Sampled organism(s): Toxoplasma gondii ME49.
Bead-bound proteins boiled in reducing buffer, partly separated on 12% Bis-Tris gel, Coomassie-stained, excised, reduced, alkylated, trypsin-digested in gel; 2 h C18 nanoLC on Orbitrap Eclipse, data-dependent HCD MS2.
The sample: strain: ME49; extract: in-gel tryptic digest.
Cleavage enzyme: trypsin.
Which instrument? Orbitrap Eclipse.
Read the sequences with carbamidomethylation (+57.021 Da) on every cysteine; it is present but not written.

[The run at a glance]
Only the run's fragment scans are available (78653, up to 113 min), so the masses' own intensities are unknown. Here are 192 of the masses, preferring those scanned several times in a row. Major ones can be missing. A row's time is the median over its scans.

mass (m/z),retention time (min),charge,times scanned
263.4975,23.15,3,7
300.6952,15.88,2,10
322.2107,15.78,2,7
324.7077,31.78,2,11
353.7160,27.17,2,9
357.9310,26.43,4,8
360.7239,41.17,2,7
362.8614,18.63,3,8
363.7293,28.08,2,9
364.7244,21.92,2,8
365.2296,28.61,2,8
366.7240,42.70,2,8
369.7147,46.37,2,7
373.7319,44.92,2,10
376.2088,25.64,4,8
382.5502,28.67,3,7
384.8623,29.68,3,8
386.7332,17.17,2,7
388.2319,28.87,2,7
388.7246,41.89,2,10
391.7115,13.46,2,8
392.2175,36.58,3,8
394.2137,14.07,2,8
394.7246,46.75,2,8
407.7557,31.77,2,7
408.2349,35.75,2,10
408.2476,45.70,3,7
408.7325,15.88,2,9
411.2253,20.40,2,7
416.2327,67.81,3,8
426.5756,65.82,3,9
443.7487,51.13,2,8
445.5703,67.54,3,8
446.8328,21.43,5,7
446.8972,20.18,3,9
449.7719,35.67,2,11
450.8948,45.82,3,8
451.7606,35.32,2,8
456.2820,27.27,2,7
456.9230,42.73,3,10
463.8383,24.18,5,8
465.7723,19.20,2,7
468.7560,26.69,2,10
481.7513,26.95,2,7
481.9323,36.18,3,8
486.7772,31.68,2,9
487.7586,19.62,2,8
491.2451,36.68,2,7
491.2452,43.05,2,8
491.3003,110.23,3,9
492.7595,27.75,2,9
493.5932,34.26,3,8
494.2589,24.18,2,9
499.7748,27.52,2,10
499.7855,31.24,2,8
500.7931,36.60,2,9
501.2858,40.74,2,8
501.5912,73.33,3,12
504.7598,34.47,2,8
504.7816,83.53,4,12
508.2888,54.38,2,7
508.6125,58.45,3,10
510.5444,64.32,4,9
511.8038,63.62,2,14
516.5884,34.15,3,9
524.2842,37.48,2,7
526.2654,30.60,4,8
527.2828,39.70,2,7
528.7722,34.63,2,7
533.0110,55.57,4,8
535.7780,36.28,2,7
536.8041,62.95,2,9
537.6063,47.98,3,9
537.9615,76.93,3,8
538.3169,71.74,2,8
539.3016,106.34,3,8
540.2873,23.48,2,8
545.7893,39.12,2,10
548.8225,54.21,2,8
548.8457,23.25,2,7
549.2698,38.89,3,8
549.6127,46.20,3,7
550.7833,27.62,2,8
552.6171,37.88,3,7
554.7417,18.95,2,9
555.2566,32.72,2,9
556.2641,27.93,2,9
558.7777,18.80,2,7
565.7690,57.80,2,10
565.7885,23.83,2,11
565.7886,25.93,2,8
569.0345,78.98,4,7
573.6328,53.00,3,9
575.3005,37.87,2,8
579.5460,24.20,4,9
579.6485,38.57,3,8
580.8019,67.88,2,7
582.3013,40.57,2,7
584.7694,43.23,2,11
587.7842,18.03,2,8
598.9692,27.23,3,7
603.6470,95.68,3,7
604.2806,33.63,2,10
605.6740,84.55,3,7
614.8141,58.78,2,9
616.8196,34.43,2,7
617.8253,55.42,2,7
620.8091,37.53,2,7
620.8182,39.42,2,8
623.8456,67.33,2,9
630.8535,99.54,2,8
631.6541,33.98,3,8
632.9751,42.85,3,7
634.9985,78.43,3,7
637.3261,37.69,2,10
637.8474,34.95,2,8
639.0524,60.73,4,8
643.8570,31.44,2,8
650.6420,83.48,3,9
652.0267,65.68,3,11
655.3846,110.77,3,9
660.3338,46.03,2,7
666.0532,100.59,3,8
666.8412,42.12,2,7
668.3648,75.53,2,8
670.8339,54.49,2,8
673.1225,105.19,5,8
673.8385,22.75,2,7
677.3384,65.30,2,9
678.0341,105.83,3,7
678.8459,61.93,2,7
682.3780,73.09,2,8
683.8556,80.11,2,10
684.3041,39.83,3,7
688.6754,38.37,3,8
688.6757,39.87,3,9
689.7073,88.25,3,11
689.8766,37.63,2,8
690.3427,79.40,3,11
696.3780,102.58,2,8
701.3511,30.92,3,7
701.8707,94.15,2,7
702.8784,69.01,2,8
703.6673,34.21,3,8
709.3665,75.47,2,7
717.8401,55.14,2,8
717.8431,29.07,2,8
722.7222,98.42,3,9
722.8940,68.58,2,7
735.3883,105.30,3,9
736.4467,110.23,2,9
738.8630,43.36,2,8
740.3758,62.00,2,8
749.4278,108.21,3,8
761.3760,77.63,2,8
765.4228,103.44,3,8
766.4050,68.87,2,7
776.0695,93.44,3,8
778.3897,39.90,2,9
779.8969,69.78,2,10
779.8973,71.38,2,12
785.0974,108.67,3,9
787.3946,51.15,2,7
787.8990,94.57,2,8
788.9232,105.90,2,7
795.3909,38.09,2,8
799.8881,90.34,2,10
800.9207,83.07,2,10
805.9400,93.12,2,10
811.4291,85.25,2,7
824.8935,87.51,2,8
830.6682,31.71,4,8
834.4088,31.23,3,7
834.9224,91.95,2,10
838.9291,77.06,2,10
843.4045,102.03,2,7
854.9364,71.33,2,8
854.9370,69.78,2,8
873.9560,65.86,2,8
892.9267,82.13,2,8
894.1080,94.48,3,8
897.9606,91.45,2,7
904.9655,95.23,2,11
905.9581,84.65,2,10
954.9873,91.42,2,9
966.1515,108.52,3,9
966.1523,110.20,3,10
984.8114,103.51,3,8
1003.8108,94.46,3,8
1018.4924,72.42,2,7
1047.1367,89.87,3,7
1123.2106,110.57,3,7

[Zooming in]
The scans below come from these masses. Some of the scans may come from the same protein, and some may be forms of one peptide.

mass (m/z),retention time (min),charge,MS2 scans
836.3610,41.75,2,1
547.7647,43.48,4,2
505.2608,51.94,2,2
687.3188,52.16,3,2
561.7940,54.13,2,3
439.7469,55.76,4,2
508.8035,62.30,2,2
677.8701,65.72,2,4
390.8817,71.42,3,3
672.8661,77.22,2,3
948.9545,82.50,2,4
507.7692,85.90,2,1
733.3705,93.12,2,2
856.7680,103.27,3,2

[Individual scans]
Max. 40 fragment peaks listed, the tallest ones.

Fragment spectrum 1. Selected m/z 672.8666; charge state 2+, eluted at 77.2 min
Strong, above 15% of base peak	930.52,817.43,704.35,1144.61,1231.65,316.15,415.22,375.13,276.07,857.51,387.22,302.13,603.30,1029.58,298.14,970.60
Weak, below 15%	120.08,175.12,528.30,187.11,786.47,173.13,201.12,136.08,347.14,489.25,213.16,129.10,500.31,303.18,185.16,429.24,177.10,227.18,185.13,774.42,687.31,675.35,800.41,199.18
Annotation: {"930.52": "y7", "817.43": "y6", "704.35": "y5", "1144.61": "y9", "1231.65": "y10", "316.15": "b3", "415.22": "b4", "387.22": "a4", "302.13": "SDV internal", "603.30": "y4", "1029.58": "y8", "298.14": "b3-H2O", "175.12": "y1", "528.30": "b5", "173.13": "a2", "201.12": "b2", "489.25": "y3", "213.16": "VL internal", "500.31": "a5", "303.18": "y2", "185.16": "VL-CO internal", "227.18": "LL internal", "800.41": "y6-NH3", "199.18": "LL-CO internal"}
Best match: ISDVLLTNWQR (99%)
Source protein: Phytanoyl-CoA dioxygenase (PhyH) superfamily protein (TGME49_313970, S8EXT4)

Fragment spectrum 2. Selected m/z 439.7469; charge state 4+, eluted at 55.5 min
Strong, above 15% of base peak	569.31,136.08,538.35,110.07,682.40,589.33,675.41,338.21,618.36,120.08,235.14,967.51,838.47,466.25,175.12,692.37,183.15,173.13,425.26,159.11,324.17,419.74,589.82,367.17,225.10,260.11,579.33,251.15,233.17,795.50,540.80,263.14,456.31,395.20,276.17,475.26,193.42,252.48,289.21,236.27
Annotation: {"136.08": "immonium Y", "538.35": "y4", "110.07": "immonium H", "589.33": "y9++", "675.41": "y5", "338.21": "y5++", "967.51": "y7", "838.47": "y6", "466.25": "b5", "175.12": "y1", "425.26": "y3", "324.17": "SHV internal", "419.74": "y6++", "367.17": "b4", "225.10": "SH internal", "579.33": "b6", "251.15": "HL internal", "540.80": "y8++", "395.20": "ASHV internal", "475.26": "y7-H2O++"}
Best match: AASHVLPLEYHLHLR (99%)
Source protein: Phytanoyl-CoA dioxygenase (PhyH) superfamily protein (TGME49_313970, S8EXT4)

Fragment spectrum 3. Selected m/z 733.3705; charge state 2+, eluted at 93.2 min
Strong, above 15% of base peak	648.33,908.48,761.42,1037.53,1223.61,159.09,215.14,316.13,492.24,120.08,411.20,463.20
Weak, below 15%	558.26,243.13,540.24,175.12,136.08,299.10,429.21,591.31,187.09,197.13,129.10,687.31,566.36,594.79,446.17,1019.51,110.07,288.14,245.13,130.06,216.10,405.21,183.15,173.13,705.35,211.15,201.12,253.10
Annotation: {"648.33": "y6", "908.48": "y8", "761.42": "y7", "1037.53": "y9", "1223.61": "y10", "159.09": "immonium W", "215.14": "a2", "316.13": "WE internal", "492.24": "y4", "120.08": "immonium F", "411.20": "b3-H2O", "463.20": "WEF internal", "558.26": "b4", "243.13": "b2", "540.24": "b4-H2O", "175.12": "y1", "429.21": "b3", "591.31": "y5", "687.31": "b5-H2O", "1019.51": "y9-H2O", "288.14": "WE-CO internal", "405.21": "y3"}
Best match: EIWEFLGVSTER (99%)
Source protein: Phytanoyl-CoA dioxygenase (PhyH) superfamily protein (TGME49_313970, S8EXT4)

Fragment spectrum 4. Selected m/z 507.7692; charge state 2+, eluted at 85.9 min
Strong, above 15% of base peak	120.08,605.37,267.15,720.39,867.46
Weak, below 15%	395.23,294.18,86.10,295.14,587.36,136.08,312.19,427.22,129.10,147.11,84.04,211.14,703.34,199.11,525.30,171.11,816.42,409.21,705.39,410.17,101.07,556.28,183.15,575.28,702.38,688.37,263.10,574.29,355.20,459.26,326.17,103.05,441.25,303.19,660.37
Annotation: {"120.08": "immonium F", "605.37": "y5", "267.15": "a2", "720.39": "y6", "867.46": "y7", "395.23": "y3", "294.18": "y2", "86.10": "immonium L/I", "295.14": "b2", "587.36": "y5-H2O", "312.19": "PLT internal", "427.22": "DPLT internal", "129.10": "y1-H2O", "147.11": "y1", "211.14": "PL internal", "703.34": "b6-H2O", "410.17": "b3", "183.15": "PL-CO internal", "702.38": "y6-H2O", "263.10": "FD internal", "459.26": "PLTF internal", "326.17": "DPL internal", "303.19": "y5++"}
Best match: FFDPLTFK (99%)
Source protein: Phytanoyl-CoA dioxygenase (PhyH) superfamily protein (TGME49_313970, S8EXT4)

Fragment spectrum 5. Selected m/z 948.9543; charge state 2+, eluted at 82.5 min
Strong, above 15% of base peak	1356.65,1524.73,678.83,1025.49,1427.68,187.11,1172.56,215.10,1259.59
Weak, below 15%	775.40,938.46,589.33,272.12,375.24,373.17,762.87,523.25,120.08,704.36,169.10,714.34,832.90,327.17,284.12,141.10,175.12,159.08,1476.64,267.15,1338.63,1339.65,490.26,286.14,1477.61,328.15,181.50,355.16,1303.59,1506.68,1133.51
Annotation: {"1356.65": "y12", "1524.73": "y14", "678.83": "y12++", "1025.49": "y9", "1427.68": "y13", "187.11": "a2", "1172.56": "y10", "215.10": "b2", "1259.59": "y11", "775.40": "y7", "938.46": "y8", "589.33": "y5", "272.12": "b3", "375.24": "y3", "373.17": "b4", "762.87": "y14++", "523.25": "b6-H2O", "120.08": "immonium F", "704.36": "y6", "169.10": "PA internal", "714.34": "y13++", "832.90": "y16-H2O++", "327.17": "GTPA internal", "141.10": "PA-CO internal", "175.12": "y1", "159.08": "GT internal", "1338.63": "y12-H2O", "490.26": "y4", "286.14": "ADV internal", "355.16": "b4-H2O"}
Best match: DVGTPAPSFSYADVDLSR (99%)
Source protein: Phytanoyl-CoA dioxygenase (PhyH) superfamily protein (TGME49_313970, S8EXT4)

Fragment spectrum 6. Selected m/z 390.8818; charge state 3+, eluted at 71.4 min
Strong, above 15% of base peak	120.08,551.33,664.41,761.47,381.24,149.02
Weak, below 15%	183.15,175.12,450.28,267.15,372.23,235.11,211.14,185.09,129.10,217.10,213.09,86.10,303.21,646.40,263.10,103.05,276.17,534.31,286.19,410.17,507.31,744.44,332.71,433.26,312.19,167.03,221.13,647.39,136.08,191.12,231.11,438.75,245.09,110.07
Against scan 4, the neutral mass is about 156.10 Da heavier. Recurring here: scan 4's b3. Shifted by that mass, divided by the ion's charge: scan 4's y1 to 303.21 (y2 here), y2 to 450.28 (y3 here), y3 to 551.33 (y4 here), y5 to 761.47 (y6 here), y5++ to 381.24 (y6++ here).
Annotation: {"120.08": "immonium F", "551.33": "y4", "664.41": "y5", "761.47": "y6", "381.24": "y6++", "183.15": "PL-CO internal", "175.12": "y1", "450.28": "y3", "267.15": "a2", "372.23": "y6-H2O++", "235.11": "FD-CO internal", "211.14": "PL internal", "185.09": "DP-CO internal", "213.09": "DP internal", "86.10": "immonium L/I", "303.21": "y2", "646.40": "y5-H2O", "263.10": "FD internal", "276.17": "y4++", "534.31": "y4-NH3", "286.19": "y2-NH3", "410.17": "b3", "744.44": "y6-NH3", "332.71": "y5++", "433.26": "y3-NH3", "312.19": "PLT internal", "647.39": "y5-NH3", "438.75": "y7++"}
Best match: FFDPLTFKR (99%)
Source protein: Phytanoyl-CoA dioxygenase (PhyH) superfamily protein (TGME49_313970, S8EXT4)

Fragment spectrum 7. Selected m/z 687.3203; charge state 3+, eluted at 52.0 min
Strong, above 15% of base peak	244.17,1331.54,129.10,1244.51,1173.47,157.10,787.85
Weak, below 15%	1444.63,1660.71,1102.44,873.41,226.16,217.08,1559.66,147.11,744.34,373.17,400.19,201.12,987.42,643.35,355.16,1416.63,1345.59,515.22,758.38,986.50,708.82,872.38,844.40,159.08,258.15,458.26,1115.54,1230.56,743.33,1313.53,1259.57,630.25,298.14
Annotation: {"244.17": "y2", "129.10": "a2", "157.10": "b2", "787.85": "y15++", "873.41": "y8", "226.16": "y2-H2O", "217.08": "TD internal", "147.11": "y1", "744.34": "y14++", "373.17": "b4", "400.19": "DGRA internal", "201.12": "VT internal", "643.35": "y6", "355.16": "b4-H2O", "1416.63": "y13", "1345.59": "y12", "758.38": "y7", "986.50": "y9", "708.82": "y13++", "844.40": "y16++", "159.08": "SA internal", "258.15": "b3", "1115.54": "y10", "1230.56": "y11"}
Best match: GVTDISAADDELDDGRADPK (99%)
Source protein: Phytanoyl-CoA dioxygenase (PhyH) superfamily protein (TGME49_313970, S8EXT4)

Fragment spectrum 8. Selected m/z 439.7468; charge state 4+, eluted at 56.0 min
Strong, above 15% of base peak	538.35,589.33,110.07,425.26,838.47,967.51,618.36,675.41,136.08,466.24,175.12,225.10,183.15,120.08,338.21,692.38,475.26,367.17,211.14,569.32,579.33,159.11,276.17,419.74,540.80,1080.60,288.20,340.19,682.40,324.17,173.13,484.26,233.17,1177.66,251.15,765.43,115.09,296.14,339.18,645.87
Same precursor as scan 2 and at about the same time. The peaks in common include scan 2's y4, y5, y5++, y6, y6++, y7, y8++ and y9++.
Annotation: {"538.35": "y4", "589.33": "y9++", "110.07": "immonium H", "425.26": "y3", "838.47": "y6", "967.51": "y7", "675.41": "y5", "136.08": "immonium Y", "466.24": "b5", "175.12": "y1", "225.10": "SH internal", "183.15": "LP-CO internal", "338.21": "y5++", "475.26": "y7-H2O++", "367.17": "b4", "211.14": "LP internal", "579.33": "b6", "419.74": "y6++", "540.80": "y8++", "1080.60": "y8", "288.20": "y2", "340.19": "PLE internal", "324.17": "SHV internal", "484.26": "y7++", "1177.66": "y9", "251.15": "HL internal", "115.09": "a2", "296.14": "ASH internal", "339.18": "a4", "645.87": "y10++"}
Best match: AASHVLPLEYHLHLR (99%)
Source protein: Phytanoyl-CoA dioxygenase (PhyH) superfamily protein (TGME49_313970, S8EXT4)

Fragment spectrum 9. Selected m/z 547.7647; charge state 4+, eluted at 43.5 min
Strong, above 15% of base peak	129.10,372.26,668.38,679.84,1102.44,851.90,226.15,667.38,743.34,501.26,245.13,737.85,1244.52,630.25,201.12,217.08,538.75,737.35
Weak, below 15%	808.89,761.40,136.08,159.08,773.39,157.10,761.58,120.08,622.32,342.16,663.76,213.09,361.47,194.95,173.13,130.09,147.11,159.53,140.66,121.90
Compared with scan 7, this peptide measures about 128.09 Da heavier. Recurring here: scan 7's b2 and y1. Shifted by that mass, divided by the ion's charge: that scan's y2 to 372.26 (y3 here), y15++ to 851.90 (y16++ here).
Annotation: {"129.10": "a2", "372.26": "y3", "679.84": "y12++", "851.90": "y16++", "226.15": "PK internal", "501.26": "y9++", "737.85": "y13++ M+1", "201.12": "VT internal", "217.08": "TD internal", "737.35": "y13++", "159.08": "SA internal", "157.10": "b2", "622.32": "y11++", "213.09": "DP internal", "173.13": "VT-CO internal", "130.09": "y1-NH3", "147.11": "y1"}
Best match: GVTDISAADDELDDGRADPKK (90%)
Source protein: Phytanoyl-CoA dioxygenase (PhyH) superfamily protein (TGME49_313970, S8EXT4)

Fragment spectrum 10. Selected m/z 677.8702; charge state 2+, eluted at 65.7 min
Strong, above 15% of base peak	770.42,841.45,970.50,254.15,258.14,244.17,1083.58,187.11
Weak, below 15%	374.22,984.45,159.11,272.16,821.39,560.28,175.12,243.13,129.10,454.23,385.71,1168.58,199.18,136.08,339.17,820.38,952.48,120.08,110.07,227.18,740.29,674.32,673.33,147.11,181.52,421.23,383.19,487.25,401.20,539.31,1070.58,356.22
Annotation: {"770.42": "y7", "841.45": "y8", "970.50": "y9", "254.15": "b3-H2O", "244.17": "a3", "1083.58": "y10", "374.22": "y3", "272.16": "b3", "560.28": "y5", "175.12": "y1", "243.13": "LE internal", "385.71": "y7++", "199.18": "LL-CO internal", "952.48": "y9-H2O", "227.18": "LL internal", "421.23": "y8++", "356.22": "LLE internal"}
Best match: GTLLEAPLADAQR (99%)
Source protein: Phytanoyl-CoA dioxygenase (PhyH) superfamily protein (TGME49_313970, S8EXT4)

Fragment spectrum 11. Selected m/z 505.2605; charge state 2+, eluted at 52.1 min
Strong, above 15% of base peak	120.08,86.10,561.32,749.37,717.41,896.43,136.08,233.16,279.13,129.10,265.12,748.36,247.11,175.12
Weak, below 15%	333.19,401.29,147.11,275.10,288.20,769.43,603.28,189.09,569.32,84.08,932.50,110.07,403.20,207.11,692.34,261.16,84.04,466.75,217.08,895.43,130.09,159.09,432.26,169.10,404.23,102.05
Annotation: {"86.10": "immonium L/I", "561.32": "y4", "717.41": "y6", "136.08": "immonium Y", "265.12": "a2", "175.12": "y1", "401.29": "y3", "275.10": "b2-H2O", "288.20": "y2", "84.04": "immonium E-H2O", "102.05": "a1"}
Best match: EYGVCIIR (99%)
Source protein: Phytanoyl-CoA dioxygenase (PhyH) superfamily protein (TGME49_313970, S8EXT4)

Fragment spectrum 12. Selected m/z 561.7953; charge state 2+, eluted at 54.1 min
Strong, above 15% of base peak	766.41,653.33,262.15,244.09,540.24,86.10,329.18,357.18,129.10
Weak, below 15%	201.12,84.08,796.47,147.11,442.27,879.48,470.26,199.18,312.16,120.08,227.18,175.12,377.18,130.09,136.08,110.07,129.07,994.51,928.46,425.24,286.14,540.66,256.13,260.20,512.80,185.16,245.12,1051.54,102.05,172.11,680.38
Annotation: {"766.41": "y6", "653.33": "y5", "262.15": "y2", "244.09": "b3", "540.24": "y4", "86.10": "immonium L/I", "329.18": "a4", "357.18": "b4", "442.27": "a5", "470.26": "b5", "199.18": "IL-CO internal", "227.18": "IL internal", "175.12": "y1", "377.18": "y3", "136.08": "immonium Y", "129.07": "b2", "994.51": "y8", "286.14": "GDI internal", "245.12": "y2-NH3", "1051.54": "y9"}
Best match: AGDILIYDSR (99%)
Source protein: Phytanoyl-CoA dioxygenase (PhyH) superfamily protein (TGME49_313970, S8EXT4)

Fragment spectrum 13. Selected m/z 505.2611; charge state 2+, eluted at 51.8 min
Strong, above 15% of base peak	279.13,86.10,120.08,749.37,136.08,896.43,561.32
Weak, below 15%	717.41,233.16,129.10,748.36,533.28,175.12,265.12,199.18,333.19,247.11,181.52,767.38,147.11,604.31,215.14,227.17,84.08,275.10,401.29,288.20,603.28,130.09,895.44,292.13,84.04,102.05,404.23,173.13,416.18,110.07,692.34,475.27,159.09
Same precursor as scan 11 and at about the same time. Recurring here: scan 11's y1, y2, y3, y4 and y6.
Annotation: {"86.10": "immonium L/I", "136.08": "immonium Y", "561.32": "y4", "717.41": "y6", "175.12": "y1", "265.12": "a2", "275.10": "b2-H2O", "401.29": "y3", "288.20": "y2", "84.04": "immonium E-H2O", "102.05": "a1"}
Best match: EYGVCIIR (99%)
Source protein: Phytanoyl-CoA dioxygenase (PhyH) superfamily protein (TGME49_313970, S8EXT4)

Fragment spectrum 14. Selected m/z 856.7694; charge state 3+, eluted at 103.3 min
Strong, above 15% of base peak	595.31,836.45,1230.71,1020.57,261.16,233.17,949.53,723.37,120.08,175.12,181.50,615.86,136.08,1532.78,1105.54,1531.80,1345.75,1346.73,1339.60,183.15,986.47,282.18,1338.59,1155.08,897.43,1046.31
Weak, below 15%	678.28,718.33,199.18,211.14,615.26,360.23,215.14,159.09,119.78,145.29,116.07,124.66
Annotation: {"595.31": "y4", "836.45": "y6", "1230.71": "y10", "1020.57": "y8", "261.16": "b2", "233.17": "a2", "949.53": "y7", "723.37": "y5", "120.08": "immonium F", "175.12": "y1", "615.86": "y10++", "1531.80": "y13", "1345.75": "y11", "1339.60": "b12 M+1", "183.15": "PL-CO internal", "282.18": "PLA internal", "1338.59": "b12", "211.14": "PL internal", "360.23": "b3", "159.09": "immonium W"}
Best match: LFVSDM[+15.9949]QTVDADPLAIIQPWHR (99%)
Source protein: Phytanoyl-CoA dioxygenase (PhyH) superfamily protein (TGME49_313970, S8EXT4)

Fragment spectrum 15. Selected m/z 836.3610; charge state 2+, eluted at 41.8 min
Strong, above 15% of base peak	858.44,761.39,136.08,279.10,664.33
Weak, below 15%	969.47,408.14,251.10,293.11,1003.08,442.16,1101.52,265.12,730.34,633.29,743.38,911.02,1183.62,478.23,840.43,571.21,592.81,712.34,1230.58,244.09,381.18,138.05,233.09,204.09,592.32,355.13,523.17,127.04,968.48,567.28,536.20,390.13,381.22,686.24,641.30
Annotation: {"858.44": "y8", "761.39": "y7", "136.08": "immonium Y", "279.10": "b2", "664.33": "y6", "969.47": "y9-NH3", "408.14": "DYE internal", "251.10": "a2", "293.11": "YE internal", "442.16": "b3", "1101.52": "y10", "265.12": "YE-CO internal", "743.38": "y7-H2O", "478.23": "PPPGE internal", "840.43": "y8-H2O", "571.21": "b4", "1230.58": "y11", "244.09": "DQ internal", "381.18": "PPGE internal", "523.17": "DYED internal", "968.48": "y9-H2O", "567.28": "y5", "536.20": "YEDQ internal", "390.13": "DYE-H2O internal", "381.22": "y3", "686.24": "b5", "641.30": "PPPGEY internal"}
Best match: YDYEDQPPPGEYAK (99%)
Source protein: Phytanoyl-CoA dioxygenase (PhyH) superfamily protein (TGME49_313970, S8EXT4)

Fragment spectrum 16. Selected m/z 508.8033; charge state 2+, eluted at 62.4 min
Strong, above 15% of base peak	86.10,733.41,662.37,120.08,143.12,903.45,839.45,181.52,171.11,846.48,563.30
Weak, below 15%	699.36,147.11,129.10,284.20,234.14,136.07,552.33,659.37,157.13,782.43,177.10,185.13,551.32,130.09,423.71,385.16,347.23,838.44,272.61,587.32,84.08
Annotation: {"86.10": "immonium L/I", "733.41": "y7", "662.37": "y6", "143.12": "a2", "171.11": "b2", "563.30": "y5", "147.11": "y1", "129.10": "y1-H2O", "284.20": "b3", "234.14": "y2", "157.13": "LA-CO internal", "185.13": "LA internal", "130.09": "y1-NH3", "347.23": "y3", "84.08": "immonium K-NH3"}
Best match: GLLAVSELSK (99%)
Source protein: Phytanoyl-CoA dioxygenase (PhyH) superfamily protein (TGME49_313970, S8EXT4)

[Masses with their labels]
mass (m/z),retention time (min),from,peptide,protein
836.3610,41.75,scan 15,YDYEDQPPPGEYAK,Phytanoyl-CoA dioxygenase (PhyH) superfamily protein (S8EXT4)
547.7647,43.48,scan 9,GVTDISAADDELDDGRADPKK,Phytanoyl-CoA dioxygenase (PhyH) superfamily protein (S8EXT4)
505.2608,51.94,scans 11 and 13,EYGVCIIR,Phytanoyl-CoA dioxygenase (PhyH) superfamily protein (S8EXT4)
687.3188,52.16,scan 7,GVTDISAADDELDDGRADPK,Phytanoyl-CoA dioxygenase (PhyH) superfamily protein (S8EXT4)
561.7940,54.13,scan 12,AGDILIYDSR,Phytanoyl-CoA dioxygenase (PhyH) superfamily protein (S8EXT4)
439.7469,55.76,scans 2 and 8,AASHVLPLEYHLHLR,Phytanoyl-CoA dioxygenase (PhyH) superfamily protein (S8EXT4)
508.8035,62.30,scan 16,GLLAVSELSK,Phytanoyl-CoA dioxygenase (PhyH) superfamily protein (S8EXT4)
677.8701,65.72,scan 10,GTLLEAPLADAQR,Phytanoyl-CoA dioxygenase (PhyH) superfamily protein (S8EXT4)
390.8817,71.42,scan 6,FFDPLTFKR,Phytanoyl-CoA dioxygenase (PhyH) superfamily protein (S8EXT4)
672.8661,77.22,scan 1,ISDVLLTNWQR,Phytanoyl-CoA dioxygenase (PhyH) superfamily protein (S8EXT4)
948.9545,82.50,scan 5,DVGTPAPSFSYADVDLSR,Phytanoyl-CoA dioxygenase (PhyH) superfamily protein (S8EXT4)
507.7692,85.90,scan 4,FFDPLTFK,Phytanoyl-CoA dioxygenase (PhyH) superfamily protein (S8EXT4)
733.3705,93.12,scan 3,EIWEFLGVSTER,Phytanoyl-CoA dioxygenase (PhyH) superfamily protein (S8EXT4)
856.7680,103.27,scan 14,LFVSDM[+15.9949]QTVDADPLAIIQPWHR,Phytanoyl-CoA dioxygenase (PhyH) superfamily protein (S8EXT4)

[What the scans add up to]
- Scans 1, 2, 3, 4, 5, 6, 7, 8, 9, 10, 11, 12, 13, 14, 15 and 16: 14 peptides of Phytanoyl-CoA dioxygenase (PhyH) superfamily protein (TGME49_313970, S8EXT4). These scans cover residues 306-320, 377-388, 447-457, 460-468, 483-500, 583-590, 642-654, 704-734, 736-757, 825-834 and 855-868 of its 892 residues.